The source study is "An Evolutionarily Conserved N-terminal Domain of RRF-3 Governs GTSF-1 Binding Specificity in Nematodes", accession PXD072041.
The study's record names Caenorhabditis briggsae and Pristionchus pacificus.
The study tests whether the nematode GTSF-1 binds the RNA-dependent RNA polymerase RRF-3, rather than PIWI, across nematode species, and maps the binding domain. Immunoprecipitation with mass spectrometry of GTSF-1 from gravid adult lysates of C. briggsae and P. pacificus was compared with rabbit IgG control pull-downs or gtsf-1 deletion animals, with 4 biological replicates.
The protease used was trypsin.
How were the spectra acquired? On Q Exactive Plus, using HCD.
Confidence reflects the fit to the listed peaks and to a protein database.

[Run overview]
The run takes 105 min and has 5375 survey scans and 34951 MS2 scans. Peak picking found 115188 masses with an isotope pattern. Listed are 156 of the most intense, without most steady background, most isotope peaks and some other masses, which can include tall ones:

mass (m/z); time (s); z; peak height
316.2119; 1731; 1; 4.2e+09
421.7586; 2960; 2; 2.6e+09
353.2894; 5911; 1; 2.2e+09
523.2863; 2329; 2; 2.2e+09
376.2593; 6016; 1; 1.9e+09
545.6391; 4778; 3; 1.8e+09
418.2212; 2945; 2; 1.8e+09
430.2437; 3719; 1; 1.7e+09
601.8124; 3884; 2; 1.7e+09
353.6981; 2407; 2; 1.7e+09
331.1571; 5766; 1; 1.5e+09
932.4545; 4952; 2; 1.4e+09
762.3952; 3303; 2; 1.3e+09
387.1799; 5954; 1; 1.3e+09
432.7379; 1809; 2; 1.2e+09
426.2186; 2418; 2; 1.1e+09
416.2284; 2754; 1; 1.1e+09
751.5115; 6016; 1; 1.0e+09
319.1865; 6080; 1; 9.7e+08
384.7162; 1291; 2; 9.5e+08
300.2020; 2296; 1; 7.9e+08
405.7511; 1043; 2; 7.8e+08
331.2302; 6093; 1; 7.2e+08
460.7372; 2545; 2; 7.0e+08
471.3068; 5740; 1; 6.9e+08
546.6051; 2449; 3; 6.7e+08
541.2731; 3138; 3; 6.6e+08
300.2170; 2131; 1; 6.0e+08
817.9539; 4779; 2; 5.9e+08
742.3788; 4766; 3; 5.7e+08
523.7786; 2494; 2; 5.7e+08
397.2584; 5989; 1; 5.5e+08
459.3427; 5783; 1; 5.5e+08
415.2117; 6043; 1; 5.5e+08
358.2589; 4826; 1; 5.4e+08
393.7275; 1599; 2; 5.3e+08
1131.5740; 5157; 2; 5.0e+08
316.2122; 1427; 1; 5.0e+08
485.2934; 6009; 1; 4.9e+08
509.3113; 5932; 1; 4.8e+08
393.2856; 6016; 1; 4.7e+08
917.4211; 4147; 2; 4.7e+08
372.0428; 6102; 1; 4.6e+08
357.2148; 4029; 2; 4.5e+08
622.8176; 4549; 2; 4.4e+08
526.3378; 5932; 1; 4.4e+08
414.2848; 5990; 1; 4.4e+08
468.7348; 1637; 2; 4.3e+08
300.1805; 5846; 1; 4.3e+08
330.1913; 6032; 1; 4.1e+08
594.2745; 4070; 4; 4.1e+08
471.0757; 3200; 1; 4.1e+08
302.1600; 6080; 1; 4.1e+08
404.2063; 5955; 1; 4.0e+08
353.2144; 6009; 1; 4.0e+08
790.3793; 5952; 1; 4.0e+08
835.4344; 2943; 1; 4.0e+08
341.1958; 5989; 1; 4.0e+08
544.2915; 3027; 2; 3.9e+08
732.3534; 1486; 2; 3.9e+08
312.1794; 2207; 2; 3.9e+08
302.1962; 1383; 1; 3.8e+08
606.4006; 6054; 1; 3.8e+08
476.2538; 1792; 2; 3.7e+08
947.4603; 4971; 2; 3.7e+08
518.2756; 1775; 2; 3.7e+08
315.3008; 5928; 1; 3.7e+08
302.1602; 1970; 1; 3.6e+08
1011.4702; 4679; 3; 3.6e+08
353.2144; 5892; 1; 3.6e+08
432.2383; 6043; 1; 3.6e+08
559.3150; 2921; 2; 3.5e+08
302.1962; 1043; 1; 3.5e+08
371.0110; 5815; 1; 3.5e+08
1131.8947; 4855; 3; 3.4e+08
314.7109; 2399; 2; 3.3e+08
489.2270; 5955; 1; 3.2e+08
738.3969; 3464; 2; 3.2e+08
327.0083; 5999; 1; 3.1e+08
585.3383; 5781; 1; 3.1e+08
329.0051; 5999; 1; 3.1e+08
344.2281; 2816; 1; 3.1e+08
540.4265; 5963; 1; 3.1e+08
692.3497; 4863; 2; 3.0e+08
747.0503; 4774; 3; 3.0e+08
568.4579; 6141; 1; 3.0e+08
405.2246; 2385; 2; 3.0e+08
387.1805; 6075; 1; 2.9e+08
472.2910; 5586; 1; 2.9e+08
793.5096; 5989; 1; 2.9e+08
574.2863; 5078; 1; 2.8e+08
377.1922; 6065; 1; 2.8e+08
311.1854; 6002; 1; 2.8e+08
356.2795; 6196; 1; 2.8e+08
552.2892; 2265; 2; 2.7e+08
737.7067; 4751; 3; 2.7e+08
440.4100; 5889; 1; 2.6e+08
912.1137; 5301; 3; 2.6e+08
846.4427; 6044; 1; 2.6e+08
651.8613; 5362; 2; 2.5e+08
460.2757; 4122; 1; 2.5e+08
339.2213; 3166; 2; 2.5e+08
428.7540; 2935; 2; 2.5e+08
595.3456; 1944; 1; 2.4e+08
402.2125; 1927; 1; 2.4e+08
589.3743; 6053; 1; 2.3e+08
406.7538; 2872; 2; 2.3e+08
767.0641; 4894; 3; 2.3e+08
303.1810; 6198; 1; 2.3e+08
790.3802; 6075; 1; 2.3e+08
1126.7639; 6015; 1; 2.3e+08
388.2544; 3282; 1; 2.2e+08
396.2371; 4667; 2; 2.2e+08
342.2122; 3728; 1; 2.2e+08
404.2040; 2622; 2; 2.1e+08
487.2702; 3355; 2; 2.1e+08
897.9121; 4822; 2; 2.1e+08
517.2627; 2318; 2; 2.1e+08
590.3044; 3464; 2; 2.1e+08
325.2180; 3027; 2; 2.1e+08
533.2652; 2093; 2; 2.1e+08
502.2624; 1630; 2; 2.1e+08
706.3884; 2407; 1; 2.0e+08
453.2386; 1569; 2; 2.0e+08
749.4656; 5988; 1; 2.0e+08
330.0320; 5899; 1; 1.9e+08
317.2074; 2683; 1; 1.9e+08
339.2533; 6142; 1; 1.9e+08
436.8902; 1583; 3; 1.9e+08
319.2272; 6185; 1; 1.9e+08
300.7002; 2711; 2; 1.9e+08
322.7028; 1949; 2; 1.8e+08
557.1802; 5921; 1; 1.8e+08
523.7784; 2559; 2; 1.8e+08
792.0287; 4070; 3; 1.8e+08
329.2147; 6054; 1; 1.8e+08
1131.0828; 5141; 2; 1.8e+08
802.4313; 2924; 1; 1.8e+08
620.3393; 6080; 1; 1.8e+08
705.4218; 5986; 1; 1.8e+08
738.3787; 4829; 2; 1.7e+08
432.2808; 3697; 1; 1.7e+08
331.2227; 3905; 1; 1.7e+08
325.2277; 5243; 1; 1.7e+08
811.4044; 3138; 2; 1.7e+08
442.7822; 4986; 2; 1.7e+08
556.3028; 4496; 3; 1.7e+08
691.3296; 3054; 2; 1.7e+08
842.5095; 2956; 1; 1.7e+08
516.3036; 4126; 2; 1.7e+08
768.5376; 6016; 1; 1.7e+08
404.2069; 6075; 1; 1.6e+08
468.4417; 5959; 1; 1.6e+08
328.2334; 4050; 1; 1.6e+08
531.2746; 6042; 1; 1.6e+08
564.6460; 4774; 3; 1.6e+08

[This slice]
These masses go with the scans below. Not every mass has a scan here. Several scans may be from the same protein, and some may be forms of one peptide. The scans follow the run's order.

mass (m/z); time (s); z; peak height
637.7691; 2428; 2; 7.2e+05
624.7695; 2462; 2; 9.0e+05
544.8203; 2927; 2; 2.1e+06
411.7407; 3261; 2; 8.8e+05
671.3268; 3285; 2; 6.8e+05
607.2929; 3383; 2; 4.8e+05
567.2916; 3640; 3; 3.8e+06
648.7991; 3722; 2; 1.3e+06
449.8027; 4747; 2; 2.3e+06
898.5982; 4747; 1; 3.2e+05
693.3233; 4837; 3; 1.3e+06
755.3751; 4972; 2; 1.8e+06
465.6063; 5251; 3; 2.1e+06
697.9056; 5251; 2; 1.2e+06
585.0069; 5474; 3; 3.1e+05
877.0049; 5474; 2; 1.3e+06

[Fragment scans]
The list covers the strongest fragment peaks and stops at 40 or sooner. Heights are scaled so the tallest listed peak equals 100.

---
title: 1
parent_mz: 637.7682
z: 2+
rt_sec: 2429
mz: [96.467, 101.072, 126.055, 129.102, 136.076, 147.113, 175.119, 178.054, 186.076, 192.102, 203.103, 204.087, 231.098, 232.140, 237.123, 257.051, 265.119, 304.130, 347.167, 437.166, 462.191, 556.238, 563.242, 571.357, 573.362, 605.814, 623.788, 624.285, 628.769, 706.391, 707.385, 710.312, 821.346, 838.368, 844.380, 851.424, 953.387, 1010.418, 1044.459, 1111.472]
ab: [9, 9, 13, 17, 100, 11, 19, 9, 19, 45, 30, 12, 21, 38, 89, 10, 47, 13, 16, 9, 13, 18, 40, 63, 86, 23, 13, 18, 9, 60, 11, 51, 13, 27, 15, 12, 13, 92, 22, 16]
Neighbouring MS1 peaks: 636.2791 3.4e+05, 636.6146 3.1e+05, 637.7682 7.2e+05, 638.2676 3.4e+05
Candidate: YTGDQFTDDGR
Est. probability: 99%
Source protein: C-type lectin (WBGene00305223, A0A8R1Z6E8, Pristionchus pacificus)
Fragment ions: 175.119 y1, 232.140 y2, 347.167 y3, 462.191 y4, 563.242 y5, 710.312 y6, 838.368 y7, 953.387 y8, 1010.418 y9, 1111.472 y10, 556.238 y10++, 265.119 b2, 437.166 b4, 821.346 y7-NH3, 304.130 b3-H2O, 237.123 a2, 628.769 p-H2O++, 101.072 immonium Q, 136.076 immonium Y

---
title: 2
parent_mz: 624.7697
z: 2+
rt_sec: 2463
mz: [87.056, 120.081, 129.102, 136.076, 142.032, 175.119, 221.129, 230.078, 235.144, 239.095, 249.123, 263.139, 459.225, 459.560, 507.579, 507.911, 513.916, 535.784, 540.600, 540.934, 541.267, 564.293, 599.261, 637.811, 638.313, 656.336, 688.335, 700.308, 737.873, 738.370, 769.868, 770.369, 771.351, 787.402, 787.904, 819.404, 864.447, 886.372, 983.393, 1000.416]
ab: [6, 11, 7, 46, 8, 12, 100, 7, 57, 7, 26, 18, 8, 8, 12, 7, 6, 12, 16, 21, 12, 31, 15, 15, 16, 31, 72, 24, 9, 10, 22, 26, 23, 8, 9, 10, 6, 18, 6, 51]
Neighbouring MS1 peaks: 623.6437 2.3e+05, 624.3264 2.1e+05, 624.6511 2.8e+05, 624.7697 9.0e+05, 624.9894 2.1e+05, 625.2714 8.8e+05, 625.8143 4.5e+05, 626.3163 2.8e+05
Candidate: TFNDATTYC[Carbamidomethyl]R
Est. probability: 99%
Source protein: C-type lectin (WBGene00305223, A0A8R1Z6E8, Pristionchus pacificus)
Fragment ions: 175.119 y1, 599.261 y4, 700.308 y5, 771.351 y6, 886.372 y7, 1000.416 y8, 249.123 b2, 983.393 y8-NH3, 221.129 a2, 230.078 internal ND, 87.056 immonium N, 120.081 immonium F, 136.076 immonium Y

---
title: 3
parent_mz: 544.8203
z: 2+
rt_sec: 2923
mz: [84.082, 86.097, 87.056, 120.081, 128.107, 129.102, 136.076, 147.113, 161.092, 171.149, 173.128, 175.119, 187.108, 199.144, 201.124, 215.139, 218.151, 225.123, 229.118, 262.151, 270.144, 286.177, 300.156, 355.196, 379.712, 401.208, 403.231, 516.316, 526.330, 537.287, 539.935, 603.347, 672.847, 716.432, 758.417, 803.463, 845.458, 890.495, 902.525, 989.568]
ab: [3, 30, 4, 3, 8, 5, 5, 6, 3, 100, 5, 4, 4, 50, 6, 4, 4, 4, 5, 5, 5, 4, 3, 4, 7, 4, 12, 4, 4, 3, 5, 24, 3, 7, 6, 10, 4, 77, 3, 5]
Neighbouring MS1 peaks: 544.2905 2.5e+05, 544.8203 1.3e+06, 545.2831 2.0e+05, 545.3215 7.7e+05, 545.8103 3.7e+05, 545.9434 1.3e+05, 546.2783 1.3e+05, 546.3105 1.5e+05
Candidate: VVSSISIGQAK
Est. probability: 99%
Source protein: C-type lectin (WBGene00305223, A0A8R1Z6E8, Pristionchus pacificus)
Fragment ions: 147.113 y1, 218.151 y2, 403.231 y4, 516.316 y5, 603.347 y6, 716.432 y7, 803.463 y8, 890.495 y9, 989.568 y10, 199.144 b2, 286.177 b3, 129.102 y1-H2O, 201.124 y2-NH3, 355.196 b4-H2O, 171.149 a2, 187.108 internal VS, 84.082 immonium K-NH3, 86.097 immonium L/I

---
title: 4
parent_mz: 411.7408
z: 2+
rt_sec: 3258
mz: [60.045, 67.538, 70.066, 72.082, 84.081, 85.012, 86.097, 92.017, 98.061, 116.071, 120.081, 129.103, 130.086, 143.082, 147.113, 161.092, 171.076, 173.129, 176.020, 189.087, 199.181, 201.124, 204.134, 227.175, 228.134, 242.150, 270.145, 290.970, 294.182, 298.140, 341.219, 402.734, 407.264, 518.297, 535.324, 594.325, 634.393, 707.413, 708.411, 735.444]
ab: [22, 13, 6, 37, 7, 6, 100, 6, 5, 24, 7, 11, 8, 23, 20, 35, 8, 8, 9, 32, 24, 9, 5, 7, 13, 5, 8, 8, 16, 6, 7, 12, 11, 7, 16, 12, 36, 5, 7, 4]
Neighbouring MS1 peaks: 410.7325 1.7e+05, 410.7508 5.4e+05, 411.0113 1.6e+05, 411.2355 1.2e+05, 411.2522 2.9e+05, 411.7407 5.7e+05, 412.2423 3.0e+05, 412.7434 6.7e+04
Candidate: STVQLFK
Est. probability: 99%
Source protein: C-type lectin (WBGene00305223, A0A8R1Z6E8, Pristionchus pacificus)
Fragment ions: 147.113 y1, 294.182 y2, 407.264 y3, 535.324 y4, 634.393 y5, 735.444 y6, 189.087 b2, 129.103 y1-H2O, 130.086 y1-NH3, 518.297 y4-NH3, 171.076 b2-H2O, 270.145 b3-H2O, 60.045 a1, 161.092 a2, 402.734 p-H2O++, 173.129 internal TV-CO, 201.124 internal TV, 228.134 internal VQ, 242.150 internal QL, 341.219 internal VQL, 72.082 immonium V, 84.081 immonium K-NH3, 86.097 immonium L/I, 120.081 immonium F

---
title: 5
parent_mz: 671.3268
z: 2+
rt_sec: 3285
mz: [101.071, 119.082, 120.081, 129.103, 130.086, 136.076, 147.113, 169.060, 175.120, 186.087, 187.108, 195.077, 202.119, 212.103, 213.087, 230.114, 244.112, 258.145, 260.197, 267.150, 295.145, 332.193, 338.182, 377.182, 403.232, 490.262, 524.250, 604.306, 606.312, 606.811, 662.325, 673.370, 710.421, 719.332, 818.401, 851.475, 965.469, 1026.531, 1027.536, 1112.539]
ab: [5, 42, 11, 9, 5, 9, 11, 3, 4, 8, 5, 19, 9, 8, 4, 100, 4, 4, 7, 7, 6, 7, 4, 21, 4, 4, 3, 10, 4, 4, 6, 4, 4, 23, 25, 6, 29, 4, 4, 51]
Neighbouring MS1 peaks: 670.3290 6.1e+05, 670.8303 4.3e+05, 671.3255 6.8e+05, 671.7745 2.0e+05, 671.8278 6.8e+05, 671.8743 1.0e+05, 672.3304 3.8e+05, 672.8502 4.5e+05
Candidate: TQFFVDNSAGQK
Est. probability: 99%
Source protein: C-type lectin (WBGene00305223, A0A8R1Z6E8, Pristionchus pacificus)
Fragment ions: 147.113 y1, 332.193 y3, 403.232 y4, 490.262 y5, 604.306 y6, 719.332 y7, 818.401 y8, 965.469 y9, 1112.539 y10, 230.114 b2, 377.182 b3, 524.250 b4, 129.103 y1-H2O, 130.086 y1-NH3, 258.145 y2-NH3, 212.103 b2-H2O, 213.087 b2-NH3, 202.119 a2, 662.325 p-H2O++, 186.087 internal GQ, 267.150 internal FF-CO, 295.145 internal FF, 101.071 immonium Q, 120.081 immonium F

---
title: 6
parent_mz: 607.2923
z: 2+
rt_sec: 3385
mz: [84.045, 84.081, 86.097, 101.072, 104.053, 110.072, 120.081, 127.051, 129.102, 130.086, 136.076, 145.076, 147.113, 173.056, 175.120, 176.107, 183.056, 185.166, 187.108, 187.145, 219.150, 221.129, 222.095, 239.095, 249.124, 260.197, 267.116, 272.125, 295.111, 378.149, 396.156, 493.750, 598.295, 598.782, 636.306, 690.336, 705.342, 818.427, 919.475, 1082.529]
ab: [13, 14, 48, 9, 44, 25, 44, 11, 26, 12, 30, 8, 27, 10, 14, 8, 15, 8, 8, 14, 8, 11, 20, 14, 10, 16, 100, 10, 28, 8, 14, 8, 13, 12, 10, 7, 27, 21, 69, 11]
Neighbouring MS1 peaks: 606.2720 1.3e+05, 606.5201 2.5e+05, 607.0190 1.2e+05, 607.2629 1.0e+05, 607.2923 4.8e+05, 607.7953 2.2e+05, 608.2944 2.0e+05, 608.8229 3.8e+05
Candidate: MYTIENSDIK
Est. probability: 99%
Source protein: C-type lectin (WBGene00305223, A0A8R1Z6E8, Pristionchus pacificus)
Fragment ions: 147.113 y1, 260.197 y2, 705.342 y6, 818.427 y7, 919.475 y8, 1082.529 y9, 295.111 b2, 396.156 b3, 129.102 y1-H2O, 130.086 y1-NH3, 378.149 b3-H2O, 267.116 a2, 598.782 p-NH3++, 84.045 immonium E-H2O, 84.081 immonium K-NH3, 86.097 immonium L/I, 104.053 immonium M, 136.076 immonium Y

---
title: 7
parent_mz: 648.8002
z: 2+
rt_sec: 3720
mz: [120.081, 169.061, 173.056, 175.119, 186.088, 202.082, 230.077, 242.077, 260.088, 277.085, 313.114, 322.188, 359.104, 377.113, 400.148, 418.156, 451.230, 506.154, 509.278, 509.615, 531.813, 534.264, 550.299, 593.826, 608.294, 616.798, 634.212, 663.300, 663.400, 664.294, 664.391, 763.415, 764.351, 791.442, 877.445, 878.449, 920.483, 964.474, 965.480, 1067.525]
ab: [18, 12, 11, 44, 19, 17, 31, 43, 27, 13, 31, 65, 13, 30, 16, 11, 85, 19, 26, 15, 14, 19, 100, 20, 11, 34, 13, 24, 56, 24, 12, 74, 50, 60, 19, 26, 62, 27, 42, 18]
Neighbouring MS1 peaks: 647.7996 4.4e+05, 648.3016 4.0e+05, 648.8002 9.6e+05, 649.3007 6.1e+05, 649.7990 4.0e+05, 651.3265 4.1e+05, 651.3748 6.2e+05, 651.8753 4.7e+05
Candidate: NDM[Oxidation]EQIVEFR
Est. probability: 99%
Source protein: C-type lectin (WBGene00305223, A0A8R1Z6E8, Pristionchus pacificus)
Fragment ions: 175.119 y1, 322.188 y2, 451.230 y3, 550.299 y4, 791.442 y6, 920.483 y7, 1067.525 y8, 534.264 y8++, 230.077 b2, 377.113 b3, 506.154 b4, 634.212 b5, 313.114 b3-CH4SO, 359.104 b3-H2O, 202.082 a2, 616.798 p-CH4SO++, 277.085 internal M[Oxidation]E, 120.081 immonium F

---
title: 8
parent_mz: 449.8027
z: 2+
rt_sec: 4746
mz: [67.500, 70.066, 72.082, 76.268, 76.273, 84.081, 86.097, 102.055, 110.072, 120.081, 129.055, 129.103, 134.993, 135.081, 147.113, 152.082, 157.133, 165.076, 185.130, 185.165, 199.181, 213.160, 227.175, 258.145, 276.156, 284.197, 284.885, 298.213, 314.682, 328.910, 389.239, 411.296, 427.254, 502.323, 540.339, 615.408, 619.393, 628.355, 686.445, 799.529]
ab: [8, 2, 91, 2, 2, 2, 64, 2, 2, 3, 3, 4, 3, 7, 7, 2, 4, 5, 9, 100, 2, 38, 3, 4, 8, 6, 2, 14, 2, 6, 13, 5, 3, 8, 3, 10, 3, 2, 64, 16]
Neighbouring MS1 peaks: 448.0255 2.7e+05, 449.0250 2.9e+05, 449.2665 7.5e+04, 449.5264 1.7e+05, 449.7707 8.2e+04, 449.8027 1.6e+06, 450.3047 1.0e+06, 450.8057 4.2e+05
Candidate: VLALILEK
Est. probability: 99%
Source protein: C-type lectin (WBGene00305223, A0A8R1Z6E8, Pristionchus pacificus)
Fragment ions: 147.113 y1, 276.156 y2, 389.239 y3, 502.323 y4, 615.408 y5, 686.445 y6, 799.529 y7, 213.160 b2, 284.197 b3, 129.103 y1-H2O, 258.145 y2-H2O, 185.165 a2, 157.133 internal LA-CO, 185.130 internal LA, 199.181 internal LI-CO, 227.175 internal LI, 298.213 internal LAL, 411.296 internal LALI, 72.082 immonium V, 84.081 immonium K-NH3, 86.097 immonium L/I, 102.055 immonium E

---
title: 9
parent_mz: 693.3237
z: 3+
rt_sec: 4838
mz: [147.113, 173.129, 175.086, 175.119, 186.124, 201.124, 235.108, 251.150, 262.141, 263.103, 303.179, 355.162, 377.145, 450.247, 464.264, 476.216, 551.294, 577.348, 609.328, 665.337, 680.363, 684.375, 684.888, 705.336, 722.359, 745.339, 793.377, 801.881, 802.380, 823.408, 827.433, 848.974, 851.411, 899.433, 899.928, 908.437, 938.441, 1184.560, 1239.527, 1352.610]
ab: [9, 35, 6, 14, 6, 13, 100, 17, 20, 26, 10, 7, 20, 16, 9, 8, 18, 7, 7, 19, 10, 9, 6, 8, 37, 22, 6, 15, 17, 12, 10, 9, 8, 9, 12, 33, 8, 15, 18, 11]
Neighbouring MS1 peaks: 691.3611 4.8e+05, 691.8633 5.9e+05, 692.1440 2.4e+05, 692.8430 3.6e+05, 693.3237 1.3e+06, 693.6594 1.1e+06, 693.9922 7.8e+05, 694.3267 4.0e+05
Candidate: DFNVIHIGEDDTGNTFQR
Est. probability: 99%
Source protein: C-type lectin (WBGene00305223, A0A8R1Z6E8, Pristionchus pacificus)
Fragment ions: 175.119 y1, 303.179 y2, 450.247 y3, 551.294 y4, 665.337 y5, 722.359 y6, 823.408 y7, 938.441 y8, 1239.527 y11, 1352.610 y12, 745.339 y13++, 801.881 y14++, 851.411 y15++, 908.437 y16++, 263.103 b2, 377.145 b3, 476.216 b4, 705.336 y6-NH3, 899.433 y16-H2O++, 899.928 y16-NH3++, 235.108 a2, 251.150 internal IH, 464.264 internal NVIH, 802.380 y14++ M+1

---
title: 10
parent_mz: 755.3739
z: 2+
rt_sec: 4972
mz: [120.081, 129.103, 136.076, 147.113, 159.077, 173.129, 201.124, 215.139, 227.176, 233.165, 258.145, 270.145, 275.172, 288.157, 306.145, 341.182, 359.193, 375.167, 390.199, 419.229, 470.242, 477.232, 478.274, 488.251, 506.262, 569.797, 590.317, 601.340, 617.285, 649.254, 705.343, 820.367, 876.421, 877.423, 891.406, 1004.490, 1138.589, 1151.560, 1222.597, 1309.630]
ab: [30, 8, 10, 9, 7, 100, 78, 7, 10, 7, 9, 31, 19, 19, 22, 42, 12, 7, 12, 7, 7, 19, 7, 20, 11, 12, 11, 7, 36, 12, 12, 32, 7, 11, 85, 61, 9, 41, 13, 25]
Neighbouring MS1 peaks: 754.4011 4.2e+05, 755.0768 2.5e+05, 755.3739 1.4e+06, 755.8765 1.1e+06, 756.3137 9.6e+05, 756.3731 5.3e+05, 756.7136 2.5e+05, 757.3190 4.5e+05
Candidate: SLSAFLADDLSDQK
Est. probability: 99%
Source protein: C-type lectin (WBGene00305223, A0A8R1Z6E8, Pristionchus pacificus)
Fragment ions: 147.113 y1, 275.172 y2, 390.199 y3, 477.232 y4, 590.317 y5, 705.343 y6, 820.367 y7, 891.406 y8, 1004.490 y9, 1151.560 y10, 1222.597 y11, 1309.630 y12, 201.124 b2, 288.157 b3, 359.193 b4, 506.262 b5, 129.103 y1-H2O, 258.145 y2-NH3, 270.145 b3-H2O, 341.182 b4-H2O, 488.251 b5-H2O, 601.340 b6-H2O, 173.129 a2, 159.077 internal SA, 306.145 internal SAF, 419.229 internal LSAF, 120.081 immonium F

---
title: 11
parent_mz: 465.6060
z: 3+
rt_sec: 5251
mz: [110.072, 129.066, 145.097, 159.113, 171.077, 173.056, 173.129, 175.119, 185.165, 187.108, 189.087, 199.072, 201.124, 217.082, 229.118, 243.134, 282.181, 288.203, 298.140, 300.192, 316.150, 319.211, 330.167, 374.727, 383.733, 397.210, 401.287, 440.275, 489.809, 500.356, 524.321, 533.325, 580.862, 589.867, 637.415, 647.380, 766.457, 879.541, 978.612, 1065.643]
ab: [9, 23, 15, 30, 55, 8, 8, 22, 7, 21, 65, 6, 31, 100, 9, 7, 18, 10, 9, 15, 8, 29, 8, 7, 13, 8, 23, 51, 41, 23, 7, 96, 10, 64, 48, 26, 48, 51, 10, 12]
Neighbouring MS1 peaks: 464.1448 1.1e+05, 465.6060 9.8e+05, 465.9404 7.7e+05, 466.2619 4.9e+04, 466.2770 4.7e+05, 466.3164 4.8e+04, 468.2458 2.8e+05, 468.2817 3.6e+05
Candidate: TDLSVLEHVLLR
Est. probability: 99%
Source protein: C-type lectin (WBGene00305223, A0A8R1Z6E8, Pristionchus pacificus)
Fragment ions: 175.119 y1, 288.203 y2, 401.287 y3, 500.356 y4, 637.415 y5, 319.211 y5++, 766.457 y6, 383.733 y6++, 879.541 y7, 440.275 y7++, 978.612 y8, 489.809 y8++, 1065.643 y9, 533.325 y9++, 589.867 y10++, 647.380 y11++, 217.082 b2, 330.167 b3, 374.727 y6-H2O++, 524.321 y9-H2O++, 580.862 y10-H2O++, 199.072 b2-H2O, 189.087 a2, 159.113 internal SV-CO, 173.129 internal LS-CO, 187.108 internal SV, 201.124 internal LS, 229.118 internal DL, 243.134 internal LE, 282.181 internal LSV-H2O, 298.140 internal DLS-H2O, 300.192 internal LSV, 316.150 internal DLS, 110.072 immonium H

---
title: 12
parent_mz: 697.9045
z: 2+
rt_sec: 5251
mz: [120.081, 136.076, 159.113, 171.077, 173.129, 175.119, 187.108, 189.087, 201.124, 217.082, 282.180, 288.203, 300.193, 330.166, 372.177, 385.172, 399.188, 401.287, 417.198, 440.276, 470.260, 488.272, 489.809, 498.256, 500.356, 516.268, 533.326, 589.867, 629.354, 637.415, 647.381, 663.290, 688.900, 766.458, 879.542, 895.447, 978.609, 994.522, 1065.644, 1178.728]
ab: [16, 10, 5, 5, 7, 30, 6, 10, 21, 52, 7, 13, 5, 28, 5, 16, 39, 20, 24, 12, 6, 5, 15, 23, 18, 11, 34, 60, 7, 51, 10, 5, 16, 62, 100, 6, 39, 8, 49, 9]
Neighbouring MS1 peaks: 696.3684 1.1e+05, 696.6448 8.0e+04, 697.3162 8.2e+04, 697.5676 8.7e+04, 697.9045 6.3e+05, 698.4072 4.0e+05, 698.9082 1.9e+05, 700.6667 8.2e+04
The same neutral mass as scan 11, in a different charge state and at about the same time. Recurring here: that scan's y7, y7++, y8, y8++, y9, y9++, y10++ and y11++.
Candidate: TDLSVLEHVLLR
Est. probability: 99%
Source protein: C-type lectin (WBGene00305223, A0A8R1Z6E8, Pristionchus pacificus)
Fragment ions: 175.119 y1, 288.203 y2, 401.287 y3, 500.356 y4, 637.415 y5, 766.458 y6, 879.542 y7, 440.276 y7++, 978.609 y8, 489.809 y8++, 1065.644 y9, 533.326 y9++, 1178.728 y10, 589.867 y10++, 647.381 y11++, 217.082 b2, 330.166 b3, 417.198 b4, 516.268 b5, 629.354 b6, 895.447 b8, 994.522 b9, 399.188 b4-H2O, 498.256 b5-H2O, 189.087 a2, 488.272 a5, 688.900 p-H2O++, 159.113 internal SV-CO, 173.129 internal LS-CO, 187.108 internal SV, 201.124 internal LS, 282.180 internal LSV-H2O, 300.193 internal LSV

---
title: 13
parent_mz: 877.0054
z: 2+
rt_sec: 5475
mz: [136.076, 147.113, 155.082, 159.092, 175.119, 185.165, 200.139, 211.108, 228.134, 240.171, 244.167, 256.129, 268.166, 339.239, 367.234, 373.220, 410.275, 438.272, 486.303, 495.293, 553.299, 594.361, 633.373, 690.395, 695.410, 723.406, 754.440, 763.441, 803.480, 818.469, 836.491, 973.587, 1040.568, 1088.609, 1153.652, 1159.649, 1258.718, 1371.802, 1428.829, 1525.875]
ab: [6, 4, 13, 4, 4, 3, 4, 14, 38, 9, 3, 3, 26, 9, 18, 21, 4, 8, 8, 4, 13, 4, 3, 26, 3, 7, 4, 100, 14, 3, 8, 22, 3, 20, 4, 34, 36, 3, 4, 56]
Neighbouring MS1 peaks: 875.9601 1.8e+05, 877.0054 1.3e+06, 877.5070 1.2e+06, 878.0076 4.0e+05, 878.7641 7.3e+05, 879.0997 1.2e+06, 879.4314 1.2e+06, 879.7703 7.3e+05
Candidate: VQPGIVADGLIGFLPTR
Est. probability: 99%
Source protein: C-type lectin (WBGene00305223, A0A8R1Z6E8, Pristionchus pacificus)
Fragment ions: 175.119 y1, 373.220 y3, 486.303 y4, 633.373 y5, 690.395 y6, 803.480 y7, 973.587 y9, 1088.609 y10, 1159.649 y11, 1258.718 y12, 1371.802 y13, 1428.829 y14, 1525.875 y15, 763.441 y15++, 228.134 b2, 495.293 b5, 594.361 b6, 754.440 y15-H2O++, 818.469 y16-H2O++, 211.108 b2-NH3, 200.139 a2, 155.082 internal PG, 268.166 internal PGI, 367.234 internal PGIV, 438.272 internal PGIVA, 553.299 internal PGIVAD

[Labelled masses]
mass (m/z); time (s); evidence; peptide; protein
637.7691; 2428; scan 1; YTGDQFTDDGR; C-type lectin (A0A8R1Z6E8)
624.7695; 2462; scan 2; TFNDATTYC[Carbamidomethyl]R; C-type lectin (A0A8R1Z6E8)
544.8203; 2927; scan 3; VVSSISIGQAK; C-type lectin (A0A8R1Z6E8)
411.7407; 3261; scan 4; STVQLFK; C-type lectin (A0A8R1Z6E8)
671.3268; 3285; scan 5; TQFFVDNSAGQK; C-type lectin (A0A8R1Z6E8)
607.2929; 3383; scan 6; MYTIENSDIK; C-type lectin (A0A8R1Z6E8)
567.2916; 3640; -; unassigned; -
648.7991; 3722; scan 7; NDM[Oxidation]EQIVEFR; C-type lectin (A0A8R1Z6E8)
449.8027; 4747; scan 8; VLALILEK; C-type lectin (A0A8R1Z6E8)
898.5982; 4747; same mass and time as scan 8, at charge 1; VLALILEK; C-type lectin (A0A8R1Z6E8)
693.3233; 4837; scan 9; DFNVIHIGEDDTGNTFQR; C-type lectin (A0A8R1Z6E8)
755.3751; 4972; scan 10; SLSAFLADDLSDQK; C-type lectin (A0A8R1Z6E8)
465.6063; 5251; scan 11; TDLSVLEHVLLR; C-type lectin (A0A8R1Z6E8)
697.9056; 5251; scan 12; TDLSVLEHVLLR; C-type lectin (A0A8R1Z6E8)
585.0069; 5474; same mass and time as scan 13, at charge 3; VQPGIVADGLIGFLPTR; C-type lectin (A0A8R1Z6E8)
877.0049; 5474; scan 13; VQPGIVADGLIGFLPTR; C-type lectin (A0A8R1Z6E8)

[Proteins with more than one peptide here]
- Scans 1, 2, 3, 4, 5, 6, 7, 8, 9, 10, 11, 12 and 13: 12 peptides of C-type lectin (WBGene00305223, A0A8R1Z6E8, Pristionchus pacificus). These scans cover residues 1081-1090, 1140-1157, 1163-1172, 1198-1233, 1383-1405, 1443-1460, 1542-1549 and 1712-1728 of its 2181 residues.